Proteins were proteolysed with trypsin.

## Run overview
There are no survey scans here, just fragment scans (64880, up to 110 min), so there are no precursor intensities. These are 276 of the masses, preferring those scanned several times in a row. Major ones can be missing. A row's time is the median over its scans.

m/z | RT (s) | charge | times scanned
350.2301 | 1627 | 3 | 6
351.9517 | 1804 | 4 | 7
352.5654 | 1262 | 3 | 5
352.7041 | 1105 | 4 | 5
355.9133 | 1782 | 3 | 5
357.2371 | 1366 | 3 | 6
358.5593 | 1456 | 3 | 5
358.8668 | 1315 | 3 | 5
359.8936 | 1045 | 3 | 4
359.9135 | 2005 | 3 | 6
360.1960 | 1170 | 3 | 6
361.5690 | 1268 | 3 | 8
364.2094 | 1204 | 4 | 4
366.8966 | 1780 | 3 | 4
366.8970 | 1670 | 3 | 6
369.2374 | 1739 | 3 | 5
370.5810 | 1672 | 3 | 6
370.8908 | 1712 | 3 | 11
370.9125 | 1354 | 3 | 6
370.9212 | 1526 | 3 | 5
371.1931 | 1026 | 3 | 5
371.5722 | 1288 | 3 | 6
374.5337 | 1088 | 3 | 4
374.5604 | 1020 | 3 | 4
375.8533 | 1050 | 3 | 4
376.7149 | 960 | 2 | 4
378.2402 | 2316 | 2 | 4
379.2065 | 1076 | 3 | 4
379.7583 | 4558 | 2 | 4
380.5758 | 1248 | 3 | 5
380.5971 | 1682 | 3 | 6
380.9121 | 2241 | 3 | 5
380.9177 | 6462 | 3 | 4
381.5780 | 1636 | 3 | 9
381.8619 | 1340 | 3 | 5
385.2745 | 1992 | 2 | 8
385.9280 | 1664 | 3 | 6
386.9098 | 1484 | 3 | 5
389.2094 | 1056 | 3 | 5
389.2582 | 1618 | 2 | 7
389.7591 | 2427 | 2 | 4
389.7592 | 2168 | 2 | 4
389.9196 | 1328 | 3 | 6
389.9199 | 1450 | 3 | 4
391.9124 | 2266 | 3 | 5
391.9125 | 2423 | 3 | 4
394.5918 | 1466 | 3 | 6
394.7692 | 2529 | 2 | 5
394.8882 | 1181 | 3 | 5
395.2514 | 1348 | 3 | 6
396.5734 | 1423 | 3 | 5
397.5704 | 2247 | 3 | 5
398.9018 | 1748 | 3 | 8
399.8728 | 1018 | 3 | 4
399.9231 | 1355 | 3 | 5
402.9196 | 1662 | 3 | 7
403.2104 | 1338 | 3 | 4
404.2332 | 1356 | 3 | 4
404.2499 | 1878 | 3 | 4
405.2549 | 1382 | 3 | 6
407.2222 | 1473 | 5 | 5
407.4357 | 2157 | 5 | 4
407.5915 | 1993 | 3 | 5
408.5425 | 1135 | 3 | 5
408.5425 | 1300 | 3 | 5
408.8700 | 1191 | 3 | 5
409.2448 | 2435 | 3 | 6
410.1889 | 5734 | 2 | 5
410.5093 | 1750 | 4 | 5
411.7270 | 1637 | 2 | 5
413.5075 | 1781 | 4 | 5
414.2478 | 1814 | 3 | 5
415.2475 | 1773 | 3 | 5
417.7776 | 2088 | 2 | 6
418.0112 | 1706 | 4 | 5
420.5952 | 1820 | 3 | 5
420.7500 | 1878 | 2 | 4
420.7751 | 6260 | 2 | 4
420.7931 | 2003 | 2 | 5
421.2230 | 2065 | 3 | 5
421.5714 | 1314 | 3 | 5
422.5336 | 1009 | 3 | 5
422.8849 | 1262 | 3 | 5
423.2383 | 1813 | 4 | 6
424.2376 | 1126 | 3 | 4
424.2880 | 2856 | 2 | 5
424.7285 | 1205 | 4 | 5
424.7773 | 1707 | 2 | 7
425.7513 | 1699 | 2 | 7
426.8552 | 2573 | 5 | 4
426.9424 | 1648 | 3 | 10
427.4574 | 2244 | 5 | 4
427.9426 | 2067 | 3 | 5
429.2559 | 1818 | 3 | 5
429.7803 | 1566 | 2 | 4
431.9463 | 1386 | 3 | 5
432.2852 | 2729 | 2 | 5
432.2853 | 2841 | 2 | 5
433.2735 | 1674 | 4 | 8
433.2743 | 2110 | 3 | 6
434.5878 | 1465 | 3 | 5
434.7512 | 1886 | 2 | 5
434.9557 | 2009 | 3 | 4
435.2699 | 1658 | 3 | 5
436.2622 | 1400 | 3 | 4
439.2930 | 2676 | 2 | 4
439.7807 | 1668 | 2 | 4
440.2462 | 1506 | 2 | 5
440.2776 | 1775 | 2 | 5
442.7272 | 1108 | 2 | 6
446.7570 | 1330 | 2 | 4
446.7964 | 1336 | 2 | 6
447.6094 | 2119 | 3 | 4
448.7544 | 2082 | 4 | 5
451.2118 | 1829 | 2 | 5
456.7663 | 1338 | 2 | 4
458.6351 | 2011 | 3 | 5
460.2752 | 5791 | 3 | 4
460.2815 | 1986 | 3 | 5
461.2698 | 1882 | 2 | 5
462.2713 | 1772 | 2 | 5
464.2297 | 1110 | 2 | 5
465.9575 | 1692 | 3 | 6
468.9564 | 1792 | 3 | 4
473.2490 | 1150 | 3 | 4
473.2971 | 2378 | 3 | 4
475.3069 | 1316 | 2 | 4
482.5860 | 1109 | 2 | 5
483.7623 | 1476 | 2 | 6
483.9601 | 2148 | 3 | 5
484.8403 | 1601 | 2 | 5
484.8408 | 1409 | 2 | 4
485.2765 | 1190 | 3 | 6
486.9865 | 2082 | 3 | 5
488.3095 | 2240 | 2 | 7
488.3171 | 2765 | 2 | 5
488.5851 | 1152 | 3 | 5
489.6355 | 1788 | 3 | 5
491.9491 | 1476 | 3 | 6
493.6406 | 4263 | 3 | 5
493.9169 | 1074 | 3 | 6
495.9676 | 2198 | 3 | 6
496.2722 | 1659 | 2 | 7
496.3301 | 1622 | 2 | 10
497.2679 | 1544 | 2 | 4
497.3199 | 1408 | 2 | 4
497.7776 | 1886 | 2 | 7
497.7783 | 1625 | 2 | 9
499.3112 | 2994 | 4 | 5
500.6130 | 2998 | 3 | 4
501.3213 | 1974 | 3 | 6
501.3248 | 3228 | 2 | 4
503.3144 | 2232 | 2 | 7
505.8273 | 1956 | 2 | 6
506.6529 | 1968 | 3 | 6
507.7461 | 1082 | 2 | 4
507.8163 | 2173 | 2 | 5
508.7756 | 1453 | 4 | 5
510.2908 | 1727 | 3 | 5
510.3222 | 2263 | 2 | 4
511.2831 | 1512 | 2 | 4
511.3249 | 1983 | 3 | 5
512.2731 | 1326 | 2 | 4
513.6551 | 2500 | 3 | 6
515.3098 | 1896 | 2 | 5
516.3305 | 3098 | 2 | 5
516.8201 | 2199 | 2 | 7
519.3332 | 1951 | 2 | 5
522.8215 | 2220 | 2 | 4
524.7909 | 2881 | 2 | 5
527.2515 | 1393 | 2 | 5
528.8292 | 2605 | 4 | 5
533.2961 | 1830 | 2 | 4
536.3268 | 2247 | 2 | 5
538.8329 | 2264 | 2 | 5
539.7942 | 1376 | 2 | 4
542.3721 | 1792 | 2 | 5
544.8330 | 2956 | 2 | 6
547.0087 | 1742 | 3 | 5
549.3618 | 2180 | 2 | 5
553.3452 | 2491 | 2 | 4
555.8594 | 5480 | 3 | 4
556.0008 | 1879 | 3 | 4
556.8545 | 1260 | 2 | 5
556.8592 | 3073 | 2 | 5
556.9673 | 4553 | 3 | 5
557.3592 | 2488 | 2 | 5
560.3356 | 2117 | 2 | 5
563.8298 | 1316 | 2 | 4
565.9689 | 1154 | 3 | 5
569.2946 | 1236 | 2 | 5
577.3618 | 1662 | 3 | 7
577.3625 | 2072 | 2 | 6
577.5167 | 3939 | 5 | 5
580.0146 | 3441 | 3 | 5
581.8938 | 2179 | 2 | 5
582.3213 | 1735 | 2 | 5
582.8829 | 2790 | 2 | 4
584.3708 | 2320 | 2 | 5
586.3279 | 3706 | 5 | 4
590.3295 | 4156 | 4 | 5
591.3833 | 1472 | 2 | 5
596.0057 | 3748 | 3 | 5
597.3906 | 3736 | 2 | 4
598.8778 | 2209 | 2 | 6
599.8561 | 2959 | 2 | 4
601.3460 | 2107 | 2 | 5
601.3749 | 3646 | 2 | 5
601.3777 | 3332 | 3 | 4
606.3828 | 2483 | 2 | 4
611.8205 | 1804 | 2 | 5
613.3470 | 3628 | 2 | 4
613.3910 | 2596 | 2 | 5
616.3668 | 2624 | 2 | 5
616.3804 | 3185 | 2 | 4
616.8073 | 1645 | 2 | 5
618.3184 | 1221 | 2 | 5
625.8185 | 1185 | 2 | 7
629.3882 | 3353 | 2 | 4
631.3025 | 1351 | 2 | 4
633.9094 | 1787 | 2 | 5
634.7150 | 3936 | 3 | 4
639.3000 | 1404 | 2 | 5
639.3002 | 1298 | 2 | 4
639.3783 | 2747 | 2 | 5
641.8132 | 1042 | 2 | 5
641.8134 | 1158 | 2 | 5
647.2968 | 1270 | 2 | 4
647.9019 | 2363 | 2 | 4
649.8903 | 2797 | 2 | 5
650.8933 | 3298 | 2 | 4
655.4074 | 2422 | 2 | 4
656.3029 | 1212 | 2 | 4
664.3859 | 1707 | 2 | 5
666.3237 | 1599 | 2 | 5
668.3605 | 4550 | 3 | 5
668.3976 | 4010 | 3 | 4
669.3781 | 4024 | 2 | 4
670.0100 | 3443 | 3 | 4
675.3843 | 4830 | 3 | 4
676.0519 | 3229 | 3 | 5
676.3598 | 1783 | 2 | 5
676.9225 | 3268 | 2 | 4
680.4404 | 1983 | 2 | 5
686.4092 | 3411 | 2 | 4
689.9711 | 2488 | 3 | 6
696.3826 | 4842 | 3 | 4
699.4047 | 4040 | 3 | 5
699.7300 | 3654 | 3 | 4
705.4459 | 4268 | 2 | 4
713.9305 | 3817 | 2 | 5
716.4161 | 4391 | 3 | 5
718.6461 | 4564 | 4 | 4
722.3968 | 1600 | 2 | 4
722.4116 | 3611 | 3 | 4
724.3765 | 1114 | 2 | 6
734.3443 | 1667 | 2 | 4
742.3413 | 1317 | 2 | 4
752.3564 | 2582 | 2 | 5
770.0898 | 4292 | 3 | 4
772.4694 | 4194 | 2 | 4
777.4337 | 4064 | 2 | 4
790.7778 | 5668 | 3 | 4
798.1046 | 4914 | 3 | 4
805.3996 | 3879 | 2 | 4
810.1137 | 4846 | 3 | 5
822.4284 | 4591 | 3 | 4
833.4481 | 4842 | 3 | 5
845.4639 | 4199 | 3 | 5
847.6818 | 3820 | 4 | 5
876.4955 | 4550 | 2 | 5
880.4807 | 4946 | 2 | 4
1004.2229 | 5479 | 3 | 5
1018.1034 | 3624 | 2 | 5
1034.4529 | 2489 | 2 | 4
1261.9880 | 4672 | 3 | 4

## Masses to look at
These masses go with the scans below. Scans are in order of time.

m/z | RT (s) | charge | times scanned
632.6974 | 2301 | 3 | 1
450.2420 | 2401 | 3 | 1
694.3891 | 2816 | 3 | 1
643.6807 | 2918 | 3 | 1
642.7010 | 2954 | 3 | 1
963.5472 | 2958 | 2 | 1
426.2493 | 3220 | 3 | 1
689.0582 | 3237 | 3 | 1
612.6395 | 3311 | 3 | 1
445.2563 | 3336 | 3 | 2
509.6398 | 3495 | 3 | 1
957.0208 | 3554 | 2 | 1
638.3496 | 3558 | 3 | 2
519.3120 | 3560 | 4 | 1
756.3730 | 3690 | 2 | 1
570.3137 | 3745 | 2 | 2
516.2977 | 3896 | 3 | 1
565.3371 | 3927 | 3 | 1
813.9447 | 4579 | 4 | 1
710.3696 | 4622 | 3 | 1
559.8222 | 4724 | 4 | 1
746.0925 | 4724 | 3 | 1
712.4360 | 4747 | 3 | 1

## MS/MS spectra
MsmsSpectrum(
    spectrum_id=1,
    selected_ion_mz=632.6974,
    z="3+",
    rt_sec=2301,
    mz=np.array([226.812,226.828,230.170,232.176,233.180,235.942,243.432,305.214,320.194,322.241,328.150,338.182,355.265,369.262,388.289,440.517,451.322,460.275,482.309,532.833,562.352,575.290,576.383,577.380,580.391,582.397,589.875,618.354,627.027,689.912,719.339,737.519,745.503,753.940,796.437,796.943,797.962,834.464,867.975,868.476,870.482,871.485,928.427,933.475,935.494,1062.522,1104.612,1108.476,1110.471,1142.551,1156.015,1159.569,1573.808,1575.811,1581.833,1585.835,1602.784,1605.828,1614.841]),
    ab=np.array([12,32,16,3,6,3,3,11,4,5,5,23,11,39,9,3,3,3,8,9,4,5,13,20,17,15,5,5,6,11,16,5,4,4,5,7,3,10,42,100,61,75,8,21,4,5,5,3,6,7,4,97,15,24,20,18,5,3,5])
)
Sequence: [TMTpro]-K[TMTpro]PETLSGGQSQR
Certainty: firm
Explained peaks:
305.214	tag ion
328.150	internal PET
369.262	b1²⁺
482.309	b3²⁺
532.833	b4²⁺
575.290	y5
627.027	precursor-NH3³⁺
689.912	b8²⁺
719.339	y7
737.519	b1
753.940	b9²⁺
933.475	y9
1062.522	y10
1142.551	y11-NH3
1159.569	y11

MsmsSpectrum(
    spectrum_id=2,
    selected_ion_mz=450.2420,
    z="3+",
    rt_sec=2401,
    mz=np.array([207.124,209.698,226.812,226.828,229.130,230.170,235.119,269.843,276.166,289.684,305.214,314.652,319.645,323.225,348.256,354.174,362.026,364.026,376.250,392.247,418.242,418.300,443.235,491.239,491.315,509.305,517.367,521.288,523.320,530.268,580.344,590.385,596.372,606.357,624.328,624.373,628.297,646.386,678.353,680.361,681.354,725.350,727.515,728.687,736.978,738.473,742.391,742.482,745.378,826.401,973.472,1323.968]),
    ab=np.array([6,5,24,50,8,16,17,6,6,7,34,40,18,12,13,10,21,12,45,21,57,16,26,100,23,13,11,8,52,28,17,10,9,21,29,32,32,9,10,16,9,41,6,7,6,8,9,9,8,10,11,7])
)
Sequence: [TMTpro]-AFTPHGGMAR
Certainty: firm
Explained peaks:
207.124	internal PH-CO
229.130	y2-NH3
235.119	internal PH
305.214	tag ion
314.652	y6²⁺
348.256	a1
376.250	b1
491.239	y5
523.320	b2
596.372	a3
606.357	b3-H2O
624.373	b3
628.297	y6
725.350	y7
826.401	y8
973.472	y9

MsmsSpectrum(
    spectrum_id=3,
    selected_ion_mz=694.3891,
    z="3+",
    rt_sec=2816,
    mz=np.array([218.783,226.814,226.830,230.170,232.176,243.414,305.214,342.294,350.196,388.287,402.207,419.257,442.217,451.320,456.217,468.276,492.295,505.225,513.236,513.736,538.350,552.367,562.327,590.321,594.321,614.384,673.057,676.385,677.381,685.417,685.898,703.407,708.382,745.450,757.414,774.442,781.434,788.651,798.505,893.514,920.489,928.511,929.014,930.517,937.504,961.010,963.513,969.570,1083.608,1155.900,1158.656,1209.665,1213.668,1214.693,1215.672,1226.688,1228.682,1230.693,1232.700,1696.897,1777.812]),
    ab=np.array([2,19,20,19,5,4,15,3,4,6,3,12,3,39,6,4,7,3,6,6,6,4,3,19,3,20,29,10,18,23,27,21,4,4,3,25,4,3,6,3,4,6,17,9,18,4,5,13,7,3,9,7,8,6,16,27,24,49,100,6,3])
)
Sequence: [TMTpro]-MK[TMTpro]DGM[Oxidation]IDNTK[TMTpro]
Certainty: good
Explained peaks:
305.214	tag ion
451.320	y1
492.295	b3²⁺
552.367	y2
594.321	b5²⁺
673.057	precursor-CH4SO³⁺
708.382	b7²⁺
781.434	y4
Likely interfering peptide: [TMTpro]-NGNLAYK[TMTpro] (2+), giving b3 590.321, y2 614.384, y3 685.417, b4 703.407, b5 774.442, y4 798.505, b6 937.504, y6 969.570

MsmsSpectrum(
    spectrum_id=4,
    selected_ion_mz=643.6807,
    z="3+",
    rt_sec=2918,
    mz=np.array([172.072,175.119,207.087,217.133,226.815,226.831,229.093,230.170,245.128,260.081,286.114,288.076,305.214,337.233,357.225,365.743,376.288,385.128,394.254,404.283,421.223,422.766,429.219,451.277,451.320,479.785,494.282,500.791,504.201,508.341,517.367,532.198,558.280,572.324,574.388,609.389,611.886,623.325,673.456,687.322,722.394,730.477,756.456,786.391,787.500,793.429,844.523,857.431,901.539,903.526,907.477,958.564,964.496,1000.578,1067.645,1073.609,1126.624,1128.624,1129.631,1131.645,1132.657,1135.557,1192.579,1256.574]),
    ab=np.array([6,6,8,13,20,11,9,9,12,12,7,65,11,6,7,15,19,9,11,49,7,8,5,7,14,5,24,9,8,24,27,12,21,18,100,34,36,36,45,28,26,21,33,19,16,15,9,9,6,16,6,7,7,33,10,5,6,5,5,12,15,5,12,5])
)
Sequence: [TMTpro]-VIGVGGGGGNAVEHM[Oxidation]VR
Certainty: firm
Explained peaks:
172.072	internal GGG
175.119	y1
229.093	internal GGN
286.114	internal GGGN
305.214	tag ion
357.225	y3-CH4SO
376.288	a1
404.283	b1
421.223	y3
429.219	y7²⁺
494.282	y4-CH4SO
517.367	b2
558.280	y4
574.388	b3
623.325	y5-CH4SO
673.456	b4
687.322	y5
722.394	y6-CH4SO
730.477	b5
786.391	y6
787.500	b6
793.429	y7-CH4SO
844.523	b7
857.431	y7
901.539	b8
907.477	y8-CH4SO
958.564	b9
964.496	y9-CH4SO
1126.624	b11-NH3
1135.557	y12-CH4SO
1192.579	y13-CH4SO
1256.574	y13

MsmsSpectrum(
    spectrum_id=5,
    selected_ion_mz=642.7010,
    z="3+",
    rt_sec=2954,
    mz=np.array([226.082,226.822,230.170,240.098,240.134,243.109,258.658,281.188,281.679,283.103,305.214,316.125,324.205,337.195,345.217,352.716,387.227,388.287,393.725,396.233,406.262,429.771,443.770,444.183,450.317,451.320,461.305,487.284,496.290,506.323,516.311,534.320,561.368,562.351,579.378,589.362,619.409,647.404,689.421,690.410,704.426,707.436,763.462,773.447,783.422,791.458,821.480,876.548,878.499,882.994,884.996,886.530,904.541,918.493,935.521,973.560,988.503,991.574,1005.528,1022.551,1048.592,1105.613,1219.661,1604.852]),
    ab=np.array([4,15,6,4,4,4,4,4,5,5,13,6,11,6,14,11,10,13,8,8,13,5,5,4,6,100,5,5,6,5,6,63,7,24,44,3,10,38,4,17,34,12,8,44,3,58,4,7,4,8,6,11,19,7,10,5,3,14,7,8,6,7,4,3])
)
Sequence: [TMTpro]-TQIGSLSGGNQQK[TMTpro]
Certainty: firm
Explained peaks:
243.109	internal NQ
281.679	y2-NH3²⁺
305.214	tag ion
316.125	internal SGGN
406.262	b1
451.320	y1
506.323	a2
516.311	b2-H2O
534.320	b2
561.368	y2-H2O
562.351	y2-NH3
579.378	y2
619.409	a3
647.404	b3
689.421	y3-H2O
690.410	y3-NH3
704.426	b4
707.436	y3
763.462	a5
773.447	b5-H2O
791.458	b5
821.480	y4
876.548	a6
878.499	y5
886.530	b6-H2O
904.541	b6
918.493	y6-NH3
935.521	y6
973.560	b7-H2O
991.574	b7
1005.528	y7-NH3
1022.551	y7
1048.592	b8
1105.613	b9
1219.661	b10

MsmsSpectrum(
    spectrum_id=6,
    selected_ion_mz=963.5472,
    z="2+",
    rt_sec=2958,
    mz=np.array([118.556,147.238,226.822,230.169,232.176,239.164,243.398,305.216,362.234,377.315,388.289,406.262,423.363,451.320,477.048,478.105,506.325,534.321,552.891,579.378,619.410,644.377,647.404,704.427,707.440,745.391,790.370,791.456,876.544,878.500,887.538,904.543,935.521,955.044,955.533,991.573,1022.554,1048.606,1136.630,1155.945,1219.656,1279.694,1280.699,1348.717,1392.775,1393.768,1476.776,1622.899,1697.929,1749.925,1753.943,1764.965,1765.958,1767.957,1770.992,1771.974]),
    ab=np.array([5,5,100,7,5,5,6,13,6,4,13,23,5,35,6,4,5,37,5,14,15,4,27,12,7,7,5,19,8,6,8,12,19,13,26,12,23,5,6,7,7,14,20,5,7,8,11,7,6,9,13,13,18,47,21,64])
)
The same neutral mass as scan 5, in a different charge state and at about the same time. Shared peaks include scan 5's b7, b10, y1, y2, y3, y5, y6 and y7.
Sequence: [TMTpro]-TQIGSLSGGNQQK[TMTpro]
Certainty: firm
Explained peaks:
305.216	tag ion
406.262	b1
451.320	y1
506.325	a2
534.321	b2
579.378	y2
619.410	a3
647.404	b3
704.427	b4
707.440	y3
791.456	b5
876.544	a6
878.500	y5
904.543	b6
935.521	y6
955.044	precursor-NH3²⁺
991.573	b7
1022.554	y7
1219.656	b10
1279.694	y10
1280.699	y10 isotope
1392.775	y11
1393.768	y11 isotope

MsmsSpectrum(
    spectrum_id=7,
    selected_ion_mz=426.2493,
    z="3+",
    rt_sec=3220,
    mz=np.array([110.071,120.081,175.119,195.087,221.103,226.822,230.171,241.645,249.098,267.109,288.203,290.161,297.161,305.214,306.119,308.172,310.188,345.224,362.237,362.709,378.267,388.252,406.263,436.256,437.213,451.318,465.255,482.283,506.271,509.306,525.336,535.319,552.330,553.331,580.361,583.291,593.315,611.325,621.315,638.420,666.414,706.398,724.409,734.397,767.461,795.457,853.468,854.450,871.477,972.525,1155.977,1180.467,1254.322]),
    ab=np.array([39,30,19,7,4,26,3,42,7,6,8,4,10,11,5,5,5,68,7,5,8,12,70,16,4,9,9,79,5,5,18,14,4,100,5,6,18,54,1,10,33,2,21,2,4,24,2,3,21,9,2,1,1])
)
Sequence: [TMTpro]-TFLEHGIR
Certainty: firm
Explained peaks:
110.071	imm(H)
120.081	imm(F)
175.119	y1
195.087	internal HG
241.645	y4²⁺
249.098	internal EH-H2O
267.109	internal EH
288.203	y2
297.161	y5-H2O²⁺
305.214	tag ion
308.172	internal HGI
345.224	y3
362.709	y6²⁺
378.267	a1
406.263	b1
437.213	internal LEHG
465.255	y4-NH3
482.283	y4
525.336	a2
535.319	b2-H2O
553.331	b2
593.315	y5-H2O
611.325	y5
638.420	a3
666.414	b3
706.398	y6-H2O
724.409	y6
767.461	a4
795.457	b4
853.468	y7-H2O
854.450	y7-NH3
871.477	y7

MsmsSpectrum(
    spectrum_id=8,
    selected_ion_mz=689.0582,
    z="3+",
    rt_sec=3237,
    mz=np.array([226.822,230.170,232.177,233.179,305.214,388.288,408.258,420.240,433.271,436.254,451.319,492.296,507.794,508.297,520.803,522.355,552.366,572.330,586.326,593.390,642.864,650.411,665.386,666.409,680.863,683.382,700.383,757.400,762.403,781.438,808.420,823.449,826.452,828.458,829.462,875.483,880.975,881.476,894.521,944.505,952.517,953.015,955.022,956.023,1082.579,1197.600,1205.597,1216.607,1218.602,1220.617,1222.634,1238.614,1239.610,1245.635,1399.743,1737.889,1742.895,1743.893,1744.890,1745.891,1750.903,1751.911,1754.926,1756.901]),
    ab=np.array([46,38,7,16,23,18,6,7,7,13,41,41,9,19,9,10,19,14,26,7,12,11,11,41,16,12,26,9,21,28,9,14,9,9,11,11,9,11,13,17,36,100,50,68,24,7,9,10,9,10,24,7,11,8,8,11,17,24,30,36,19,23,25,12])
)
Compared with scan 3, the neutral mass is about 15.99 Da lighter. Shared peaks include that scan's b3²⁺, y1, y2 and y4. Shifted by that mass, divided by the ion's charge: that scan's b5²⁺ to 586.326, b7²⁺ to 700.383.
Sequence: [TMTpro]-MK[TMTpro]DGMIDNTK[TMTpro]
Certainty: firm
Explained peaks:
305.214	tag ion
408.258	a1
436.254	b1
451.319	y1
492.296	b3²⁺
520.803	b4²⁺
552.366	y2
586.326	b5²⁺
642.864	b6²⁺
666.409	y3
683.382	precursor-NH3³⁺
700.383	b7²⁺
757.400	b8²⁺
781.438	y4
894.521	y5
1082.579	y7
1197.600	y8
1399.743	b7

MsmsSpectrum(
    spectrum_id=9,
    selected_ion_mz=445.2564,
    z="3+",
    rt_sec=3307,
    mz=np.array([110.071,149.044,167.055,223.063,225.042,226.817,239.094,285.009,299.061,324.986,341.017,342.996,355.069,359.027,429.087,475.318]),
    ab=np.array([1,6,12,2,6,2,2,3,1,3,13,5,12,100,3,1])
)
Sequence: [TMTpro]-GIHVDIGYR
Certainty: tentative
Explained peaks:
110.071	imm(H)
475.318	b2

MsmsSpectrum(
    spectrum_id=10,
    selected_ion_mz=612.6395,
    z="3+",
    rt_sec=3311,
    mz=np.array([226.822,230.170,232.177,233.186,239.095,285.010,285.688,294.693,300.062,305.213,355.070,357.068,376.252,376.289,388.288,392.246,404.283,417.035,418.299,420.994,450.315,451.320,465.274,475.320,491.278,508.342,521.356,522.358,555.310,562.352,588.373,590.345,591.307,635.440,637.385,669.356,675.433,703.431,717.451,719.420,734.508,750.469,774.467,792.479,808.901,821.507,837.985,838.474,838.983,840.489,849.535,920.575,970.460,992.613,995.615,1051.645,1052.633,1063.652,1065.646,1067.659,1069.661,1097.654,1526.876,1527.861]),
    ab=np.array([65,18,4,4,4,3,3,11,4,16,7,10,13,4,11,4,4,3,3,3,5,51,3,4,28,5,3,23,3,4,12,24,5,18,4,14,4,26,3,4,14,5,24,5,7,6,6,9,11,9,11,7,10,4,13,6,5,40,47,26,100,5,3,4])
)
Sequence: [TMTpro]-SYNWDM[Oxidation]MHK[TMTpro]
Certainty: good
Explained peaks:
294.693	y2²⁺
305.213	tag ion
392.246	b1
451.320	y1
555.310	b2
588.373	y2
591.307	precursor-CH4SO³⁺
669.356	b3
719.420	y3
970.460	b5

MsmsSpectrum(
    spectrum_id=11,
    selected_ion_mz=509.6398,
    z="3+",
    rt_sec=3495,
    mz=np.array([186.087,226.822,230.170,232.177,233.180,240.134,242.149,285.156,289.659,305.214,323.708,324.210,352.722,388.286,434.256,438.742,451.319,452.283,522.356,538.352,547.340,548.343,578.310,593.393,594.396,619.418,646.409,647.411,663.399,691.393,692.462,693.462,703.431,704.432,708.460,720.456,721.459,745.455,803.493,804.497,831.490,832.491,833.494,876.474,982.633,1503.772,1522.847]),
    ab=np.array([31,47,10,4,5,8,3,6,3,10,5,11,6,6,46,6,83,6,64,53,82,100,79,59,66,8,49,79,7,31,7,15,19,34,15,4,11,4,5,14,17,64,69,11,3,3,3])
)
Sequence: [TMTpro]-SDALQGLSK[TMTpro]
Certainty: firm
Explained peaks:
305.214	tag ion
451.319	y1
538.352	y2
578.310	b3
663.399	a4
691.393	b4
708.460	y4
876.474	b6
Likely interfering peptide: [TMTpro]-ELVGQVAAK[TMTpro] (3+), giving y2 522.356, b2 547.340, y3 593.393, b3 646.409, y4 692.462, b4 703.431, b5 831.490

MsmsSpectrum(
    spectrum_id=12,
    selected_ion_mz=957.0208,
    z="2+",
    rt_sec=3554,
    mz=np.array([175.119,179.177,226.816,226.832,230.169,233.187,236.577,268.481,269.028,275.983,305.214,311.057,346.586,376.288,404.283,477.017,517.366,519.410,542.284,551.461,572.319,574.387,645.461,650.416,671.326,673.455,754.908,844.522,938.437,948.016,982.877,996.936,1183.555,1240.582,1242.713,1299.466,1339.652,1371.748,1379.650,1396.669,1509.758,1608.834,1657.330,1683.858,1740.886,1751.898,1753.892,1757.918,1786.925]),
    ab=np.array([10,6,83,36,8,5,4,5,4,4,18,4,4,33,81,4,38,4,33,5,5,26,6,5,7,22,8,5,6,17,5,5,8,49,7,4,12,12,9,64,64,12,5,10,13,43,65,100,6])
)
Against scan 4, this peptide measures about 15.99 Da lighter. Shared peaks include that scan's b1, b2, b3, b4, b7 and y1. Shifted by that mass: that scan's y4 to 542.284, y5 to 671.326, y13 to 1240.582.
Sequence: [TMTpro]-VIGVGGGGGNAVEHMVR
Certainty: firm
Explained peaks:
175.119	y1
305.214	tag ion
376.288	a1
404.283	b1
517.366	b2
542.284	y4
574.387	b3
645.461	a4
671.326	y5
673.455	b4
754.908	b14²⁺
844.522	b7
938.437	y8-NH3
948.016	precursor-H2O²⁺
1183.555	y12
1240.582	y13
1242.713	b12
1339.652	y14
1371.748	b13
1379.650	y15-NH3
1396.669	y15
1509.758	y16

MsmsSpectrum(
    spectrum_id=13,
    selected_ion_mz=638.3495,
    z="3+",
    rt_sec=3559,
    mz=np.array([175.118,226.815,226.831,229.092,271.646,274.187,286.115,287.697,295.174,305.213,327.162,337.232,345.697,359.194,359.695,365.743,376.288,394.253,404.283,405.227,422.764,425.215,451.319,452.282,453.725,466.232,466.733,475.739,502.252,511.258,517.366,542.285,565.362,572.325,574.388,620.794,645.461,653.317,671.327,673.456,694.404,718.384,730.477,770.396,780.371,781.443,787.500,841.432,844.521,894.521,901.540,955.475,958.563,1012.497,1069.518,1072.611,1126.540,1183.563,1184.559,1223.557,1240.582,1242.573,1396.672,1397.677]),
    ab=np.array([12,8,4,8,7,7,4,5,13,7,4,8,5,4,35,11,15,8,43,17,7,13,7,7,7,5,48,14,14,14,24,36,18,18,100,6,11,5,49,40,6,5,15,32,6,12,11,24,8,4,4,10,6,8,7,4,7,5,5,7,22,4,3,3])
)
The same neutral mass as scan 12, at another charge and at about the same time. Shared peaks include that scan's b4, b7, y1, y4, y5, y12, y13 and y15.
Sequence: [TMTpro]-VIGVGGGGGNAVEHMVR
Certainty: firm
Explained peaks:
175.118	y1
229.092	internal GGN
271.646	y4²⁺
274.187	y2
286.115	internal GGGN
305.213	tag ion
327.162	y5-H2O²⁺
376.288	a1
404.283	b1
405.227	y3
466.232	y15³⁺
517.366	b2
542.285	y4
574.388	b3
620.794	y13²⁺
645.461	a4
653.317	y5-H2O
671.327	y5
673.456	b4
730.477	b5
770.396	y6
787.500	b6
841.432	y7
844.521	b7
901.540	b8
955.475	y8
958.563	b9
1012.497	y9
1069.518	y10
1072.611	b10
1126.540	y11
1183.563	y12
1184.559	y12 isotope
1223.557	y13-NH3
1240.582	y13
1396.672	y15
1397.677	y15 isotope

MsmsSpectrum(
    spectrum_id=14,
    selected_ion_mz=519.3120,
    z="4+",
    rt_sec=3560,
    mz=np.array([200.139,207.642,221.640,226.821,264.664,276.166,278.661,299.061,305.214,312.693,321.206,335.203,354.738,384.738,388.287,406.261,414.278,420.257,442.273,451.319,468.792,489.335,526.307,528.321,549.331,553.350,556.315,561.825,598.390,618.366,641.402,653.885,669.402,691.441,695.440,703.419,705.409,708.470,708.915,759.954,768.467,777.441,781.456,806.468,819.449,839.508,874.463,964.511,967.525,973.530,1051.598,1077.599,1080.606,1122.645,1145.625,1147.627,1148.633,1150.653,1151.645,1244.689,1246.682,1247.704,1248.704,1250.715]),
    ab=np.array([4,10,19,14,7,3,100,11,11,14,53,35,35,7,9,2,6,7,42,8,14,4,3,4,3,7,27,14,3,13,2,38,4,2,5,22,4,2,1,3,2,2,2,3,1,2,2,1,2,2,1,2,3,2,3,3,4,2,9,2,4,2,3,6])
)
Sequence: [TMTpro]-HNIVAIADIDTRK[TMTpro]
Certainty: firm
Explained peaks:
221.640	b1²⁺
278.661	b2²⁺
305.214	tag ion
335.203	b3²⁺
354.738	y3²⁺
384.738	b4²⁺
414.278	a1
420.257	b5²⁺
442.273	b1
451.319	y1
468.792	y5²⁺
526.307	y6²⁺
528.321	a2
556.315	b2
561.825	y7²⁺
618.366	y8²⁺
641.402	a3
653.885	y9²⁺
669.402	b3
691.441	y3-NH3
703.419	y10²⁺
708.470	y3
759.954	y11²⁺
768.467	b4
806.468	y4-NH3
839.508	b5
1051.598	y6
1122.645	y7

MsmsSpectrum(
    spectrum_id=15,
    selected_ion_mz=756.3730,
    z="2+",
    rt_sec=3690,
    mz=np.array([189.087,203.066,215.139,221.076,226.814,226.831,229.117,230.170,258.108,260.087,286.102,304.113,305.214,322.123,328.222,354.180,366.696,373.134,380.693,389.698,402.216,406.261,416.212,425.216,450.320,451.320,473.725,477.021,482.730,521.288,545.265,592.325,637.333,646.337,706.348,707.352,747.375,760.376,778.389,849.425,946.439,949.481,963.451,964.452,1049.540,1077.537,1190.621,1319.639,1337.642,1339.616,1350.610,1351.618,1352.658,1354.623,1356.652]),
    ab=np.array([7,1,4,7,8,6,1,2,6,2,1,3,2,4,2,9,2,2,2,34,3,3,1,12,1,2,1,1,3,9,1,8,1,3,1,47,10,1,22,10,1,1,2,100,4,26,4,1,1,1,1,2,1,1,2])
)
Sequence: [TMTpro]-TDADAADLITSD
Certainty: firm
Explained peaks:
189.087	internal TS
203.066	y2-H2O
215.139	internal IT
221.076	y2
229.117	internal DL
258.108	internal ADA
304.113	y3-H2O
305.214	tag ion
322.123	y3
328.222	internal LIT
373.134	internal DADA
406.261	b1
521.288	b2
592.325	b3
707.352	b4
760.376	b5-H2O
778.389	b5
849.425	b6
946.439	b7-H2O
964.452	b7
1049.540	a8
1077.537	b8
1190.621	b9

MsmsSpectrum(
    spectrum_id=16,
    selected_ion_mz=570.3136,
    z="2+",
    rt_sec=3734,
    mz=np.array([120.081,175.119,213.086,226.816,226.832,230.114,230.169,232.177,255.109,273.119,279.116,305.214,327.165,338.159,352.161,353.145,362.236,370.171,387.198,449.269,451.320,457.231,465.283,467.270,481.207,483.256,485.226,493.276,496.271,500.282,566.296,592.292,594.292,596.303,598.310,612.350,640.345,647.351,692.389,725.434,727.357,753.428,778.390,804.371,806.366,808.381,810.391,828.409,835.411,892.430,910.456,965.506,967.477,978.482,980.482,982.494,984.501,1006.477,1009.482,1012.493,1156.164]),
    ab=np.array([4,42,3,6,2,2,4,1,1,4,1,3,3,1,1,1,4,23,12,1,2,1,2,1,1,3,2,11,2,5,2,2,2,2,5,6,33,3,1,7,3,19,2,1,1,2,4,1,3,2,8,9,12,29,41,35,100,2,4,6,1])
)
Sequence: [TMTpro]-GMFLPDR
Certainty: firm
Explained peaks:
120.081	imm(F)
175.119	y1
273.119	y2-NH3
305.214	tag ion
362.236	b1
370.171	y3-NH3
387.198	y3
465.283	a2
483.256	y4-NH3
493.276	b2
500.282	y4
612.350	a3
640.345	b3
647.351	y5
725.434	a4
753.428	b4
778.390	y6
965.506	b6

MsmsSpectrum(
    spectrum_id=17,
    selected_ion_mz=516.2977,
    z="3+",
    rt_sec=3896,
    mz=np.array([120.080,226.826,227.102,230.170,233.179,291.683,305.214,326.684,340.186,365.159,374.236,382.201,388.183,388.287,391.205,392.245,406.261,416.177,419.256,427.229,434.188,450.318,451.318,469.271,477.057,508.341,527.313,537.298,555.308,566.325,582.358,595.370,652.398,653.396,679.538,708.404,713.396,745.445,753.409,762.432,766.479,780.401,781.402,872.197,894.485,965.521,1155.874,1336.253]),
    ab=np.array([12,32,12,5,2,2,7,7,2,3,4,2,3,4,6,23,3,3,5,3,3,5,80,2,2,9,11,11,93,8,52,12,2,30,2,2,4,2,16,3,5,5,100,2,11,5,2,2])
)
Sequence: [TMTpro]-SYPELAMK[TMTpro]
Certainty: firm
Explained peaks:
227.102	internal PE
291.683	y2²⁺
305.214	tag ion
340.186	internal PEL
392.245	b1
451.318	y1
527.313	a2
537.298	b2-H2O
555.308	b2
582.358	y2
653.396	y3
753.409	a4
766.479	y4
781.402	b4
894.485	b5
965.521	b6

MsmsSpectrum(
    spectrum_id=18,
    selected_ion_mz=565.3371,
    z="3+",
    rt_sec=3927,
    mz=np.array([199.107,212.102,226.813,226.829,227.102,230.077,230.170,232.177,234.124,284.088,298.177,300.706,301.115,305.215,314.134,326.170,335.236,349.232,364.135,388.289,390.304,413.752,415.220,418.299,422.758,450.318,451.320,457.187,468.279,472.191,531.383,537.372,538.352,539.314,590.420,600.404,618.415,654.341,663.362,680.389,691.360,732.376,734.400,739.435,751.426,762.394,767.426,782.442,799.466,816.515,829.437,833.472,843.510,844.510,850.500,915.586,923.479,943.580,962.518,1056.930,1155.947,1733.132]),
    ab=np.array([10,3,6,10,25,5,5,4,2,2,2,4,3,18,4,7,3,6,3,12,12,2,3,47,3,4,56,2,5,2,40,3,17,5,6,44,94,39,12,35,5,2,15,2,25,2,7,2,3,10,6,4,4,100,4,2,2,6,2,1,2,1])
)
Sequence: [TMTpro]-LLSPEVANDK[TMTpro]
Certainty: firm
Explained peaks:
199.107	internal PE-CO
227.102	internal PE
230.077	internal ND
298.177	internal LSP
301.115	internal AND
305.215	tag ion
314.134	internal SPE
326.170	internal PEV
390.304	a1
418.299	b1
451.320	y1
531.383	b2
590.420	a3
600.404	b3-H2O
618.415	b3
663.362	y3-NH3
680.389	y3
734.400	y4-NH3
751.426	y4
816.515	a5
833.472	y5-NH3
844.510	b5
850.500	y5
915.586	a6
943.580	b6
962.518	y6-NH3

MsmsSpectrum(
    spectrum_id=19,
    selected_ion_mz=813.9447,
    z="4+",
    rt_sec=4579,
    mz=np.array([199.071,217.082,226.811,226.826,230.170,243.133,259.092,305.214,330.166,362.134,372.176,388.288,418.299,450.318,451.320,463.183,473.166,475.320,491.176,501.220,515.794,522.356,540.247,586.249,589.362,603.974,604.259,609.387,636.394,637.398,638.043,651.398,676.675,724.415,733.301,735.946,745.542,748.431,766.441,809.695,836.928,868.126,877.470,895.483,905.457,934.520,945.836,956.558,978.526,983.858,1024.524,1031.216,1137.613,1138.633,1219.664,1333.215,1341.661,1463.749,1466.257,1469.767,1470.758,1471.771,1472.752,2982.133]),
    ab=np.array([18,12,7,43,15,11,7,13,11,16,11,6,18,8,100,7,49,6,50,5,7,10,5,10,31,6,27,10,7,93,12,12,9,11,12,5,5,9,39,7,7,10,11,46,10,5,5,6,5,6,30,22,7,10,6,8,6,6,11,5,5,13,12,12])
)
Sequence: [TMTpro]-IGNPEYFTDIEFRK[TMTpro]PADEAK[TMTpro]
Certainty: firm
Explained peaks:
305.214	tag ion
330.166	internal TDI
418.299	b1
451.320	y1
475.320	b2
522.356	y2
589.362	b3
638.043	y11³⁺
651.398	y3
809.695	precursor-NH3⁴⁺
868.126	b17³⁺
934.520	y6
945.836	y19³⁺
956.558	y11²⁺
978.526	b6
1219.664	y15²⁺
1341.661	b9

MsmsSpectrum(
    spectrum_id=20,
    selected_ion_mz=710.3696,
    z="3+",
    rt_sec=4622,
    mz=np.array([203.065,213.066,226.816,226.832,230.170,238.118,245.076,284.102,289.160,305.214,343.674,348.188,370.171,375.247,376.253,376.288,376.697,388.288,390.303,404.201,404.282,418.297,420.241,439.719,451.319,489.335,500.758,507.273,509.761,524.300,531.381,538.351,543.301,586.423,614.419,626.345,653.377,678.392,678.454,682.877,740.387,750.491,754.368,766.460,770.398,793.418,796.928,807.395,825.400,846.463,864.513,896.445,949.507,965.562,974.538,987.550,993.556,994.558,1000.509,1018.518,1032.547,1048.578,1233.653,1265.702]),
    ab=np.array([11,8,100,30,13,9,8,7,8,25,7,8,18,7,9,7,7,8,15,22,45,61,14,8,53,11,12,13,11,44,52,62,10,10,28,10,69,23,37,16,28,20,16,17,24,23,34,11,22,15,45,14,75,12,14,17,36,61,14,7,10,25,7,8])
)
Sequence: [TMTpro]-DSW[Trp->Kynurenin]GAAGQVGVDYLINR
Certainty: good
Explained peaks:
289.160	y2
305.214	tag ion
420.241	b1
507.273	b2
678.392	y5
754.368	b4
793.418	y6
807.395	b5-H2O
825.400	b5
896.445	b6
949.507	y8
1048.578	y9
1233.653	y11

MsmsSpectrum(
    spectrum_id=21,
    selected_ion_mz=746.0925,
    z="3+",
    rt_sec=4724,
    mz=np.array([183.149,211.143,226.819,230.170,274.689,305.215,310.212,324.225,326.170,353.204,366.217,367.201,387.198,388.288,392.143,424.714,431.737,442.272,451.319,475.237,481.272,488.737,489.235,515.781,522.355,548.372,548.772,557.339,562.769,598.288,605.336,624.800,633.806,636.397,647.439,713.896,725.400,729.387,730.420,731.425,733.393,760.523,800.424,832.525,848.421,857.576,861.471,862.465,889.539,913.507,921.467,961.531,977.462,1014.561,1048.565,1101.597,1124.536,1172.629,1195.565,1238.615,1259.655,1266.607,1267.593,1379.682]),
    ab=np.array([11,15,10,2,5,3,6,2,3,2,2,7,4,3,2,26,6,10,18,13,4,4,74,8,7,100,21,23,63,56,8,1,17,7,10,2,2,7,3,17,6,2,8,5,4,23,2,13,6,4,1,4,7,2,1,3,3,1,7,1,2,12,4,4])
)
Sequence: [TMTpro]-HYQDEFAAIPLVPK[TMTpro]
Certainty: firm
Explained peaks:
183.149	internal IP-CO
211.143	internal IP
274.689	y2²⁺
305.215	tag ion
310.212	internal PLV
324.225	y3²⁺
367.201	b3²⁺
392.143	internal DEF
424.714	b4²⁺
442.272	b1
451.319	y1
489.235	b5²⁺
548.372	y2
562.769	b6²⁺
598.288	b7²⁺
605.336	b2
624.800	b8-H2O²⁺
633.806	b8²⁺
647.439	y3
733.393	b3
760.523	y4
848.421	b4
857.576	y5
977.462	b5
1124.536	b6
1195.565	b7
1238.615	a8
1266.607	b8
1379.682	b9

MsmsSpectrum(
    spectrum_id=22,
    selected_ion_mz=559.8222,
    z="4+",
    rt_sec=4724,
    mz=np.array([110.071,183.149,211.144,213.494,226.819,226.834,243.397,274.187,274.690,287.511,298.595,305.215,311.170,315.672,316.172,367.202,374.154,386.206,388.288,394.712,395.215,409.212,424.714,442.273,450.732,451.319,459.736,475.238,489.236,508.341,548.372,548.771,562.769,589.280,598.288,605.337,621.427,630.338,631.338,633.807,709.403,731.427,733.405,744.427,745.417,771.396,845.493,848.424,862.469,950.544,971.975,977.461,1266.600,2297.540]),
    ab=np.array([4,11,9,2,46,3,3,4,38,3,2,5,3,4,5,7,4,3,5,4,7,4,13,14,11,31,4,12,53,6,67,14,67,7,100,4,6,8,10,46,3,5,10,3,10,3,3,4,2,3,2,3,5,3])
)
The same neutral mass as scan 21, in a different charge state and at about the same time. Recurring here: that scan's b5²⁺, b6²⁺, b7²⁺, b8, b8²⁺, y1, y2 and y2²⁺.
Sequence: [TMTpro]-HYQDEFAAIPLVPK[TMTpro]
Certainty: firm
Explained peaks:
110.071	imm(H)
183.149	internal IP-CO
211.144	internal IP
274.690	y2²⁺
305.215	tag ion
367.202	b3²⁺
424.714	b4²⁺
442.273	b1
451.319	y1
489.236	b5²⁺
548.372	y2
562.769	b6²⁺
589.280	b7-H2O²⁺
598.288	b7²⁺
605.337	b2
633.807	b8²⁺
848.424	b4
977.461	b5
1266.600	b8

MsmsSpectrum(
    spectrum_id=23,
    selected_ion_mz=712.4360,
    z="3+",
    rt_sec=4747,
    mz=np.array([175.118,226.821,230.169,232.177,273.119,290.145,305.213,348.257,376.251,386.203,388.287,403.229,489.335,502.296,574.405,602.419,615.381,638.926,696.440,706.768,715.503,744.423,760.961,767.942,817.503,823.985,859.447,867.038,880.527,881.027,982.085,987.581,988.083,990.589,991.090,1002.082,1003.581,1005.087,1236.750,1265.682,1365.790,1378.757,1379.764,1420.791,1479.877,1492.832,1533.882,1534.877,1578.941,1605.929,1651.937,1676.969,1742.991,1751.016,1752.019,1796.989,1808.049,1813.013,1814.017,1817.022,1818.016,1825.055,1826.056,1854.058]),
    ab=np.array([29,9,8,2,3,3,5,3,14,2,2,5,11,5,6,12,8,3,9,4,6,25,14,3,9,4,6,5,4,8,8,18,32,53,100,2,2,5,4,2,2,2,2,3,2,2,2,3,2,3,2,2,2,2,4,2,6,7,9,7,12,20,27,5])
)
Sequence: [TMTpro]-ALLLK[TMTpro]EDEIVIDR
Certainty: firm
Explained peaks:
175.118	y1
273.119	y2-NH3
290.145	y2
305.213	tag ion
348.257	a1
376.251	b1
386.203	y3-NH3
403.229	y3
489.335	b2
502.296	y4
574.405	b5²⁺
602.419	b3
615.381	y5
638.926	b6²⁺
696.440	b7²⁺
715.503	b4
744.423	y6
760.961	b8²⁺
817.503	b9²⁺
823.985	y11²⁺
859.447	y7
867.038	b10²⁺
880.527	y12²⁺
881.027	y12²⁺ isotope
1420.791	y9
1533.882	y10
1534.877	y10 isotope

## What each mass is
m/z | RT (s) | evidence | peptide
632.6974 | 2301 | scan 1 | [TMTpro]-K[TMTpro]PETLSGGQSQR
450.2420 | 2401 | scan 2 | [TMTpro]-AFTPHGGMAR
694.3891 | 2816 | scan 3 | [TMTpro]-MK[TMTpro]DGM[Oxidation]IDNTK[TMTpro]
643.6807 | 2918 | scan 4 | [TMTpro]-VIGVGGGGGNAVEHM[Oxidation]VR
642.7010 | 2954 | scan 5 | [TMTpro]-TQIGSLSGGNQQK[TMTpro]
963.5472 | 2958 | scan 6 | [TMTpro]-TQIGSLSGGNQQK[TMTpro]
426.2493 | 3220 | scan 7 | [TMTpro]-TFLEHGIR
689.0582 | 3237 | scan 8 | [TMTpro]-MK[TMTpro]DGMIDNTK[TMTpro]
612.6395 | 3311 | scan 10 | [TMTpro]-SYNWDM[Oxidation]MHK[TMTpro]
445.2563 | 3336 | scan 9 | [TMTpro]-GIHVDIGYR (uncertain)
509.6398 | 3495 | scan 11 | [TMTpro]-SDALQGLSK[TMTpro]
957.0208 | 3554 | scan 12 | [TMTpro]-VIGVGGGGGNAVEHMVR
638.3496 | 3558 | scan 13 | [TMTpro]-VIGVGGGGGNAVEHMVR
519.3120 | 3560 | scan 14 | [TMTpro]-HNIVAIADIDTRK[TMTpro]
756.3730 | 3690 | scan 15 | [TMTpro]-TDADAADLITSD
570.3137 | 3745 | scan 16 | [TMTpro]-GMFLPDR
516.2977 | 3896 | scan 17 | [TMTpro]-SYPELAMK[TMTpro]
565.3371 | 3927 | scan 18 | [TMTpro]-LLSPEVANDK[TMTpro]
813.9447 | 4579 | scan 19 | [TMTpro]-IGNPEYFTDIEFRK[TMTpro]PADEAK[TMTpro]
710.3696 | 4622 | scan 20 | [TMTpro]-DSW[Trp->Kynurenin]GAAGQVGVDYLINR
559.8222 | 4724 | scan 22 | [TMTpro]-HYQDEFAAIPLVPK[TMTpro]
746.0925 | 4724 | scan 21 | [TMTpro]-HYQDEFAAIPLVPK[TMTpro]
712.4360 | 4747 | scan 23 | [TMTpro]-ALLLK[TMTpro]EDEIVIDR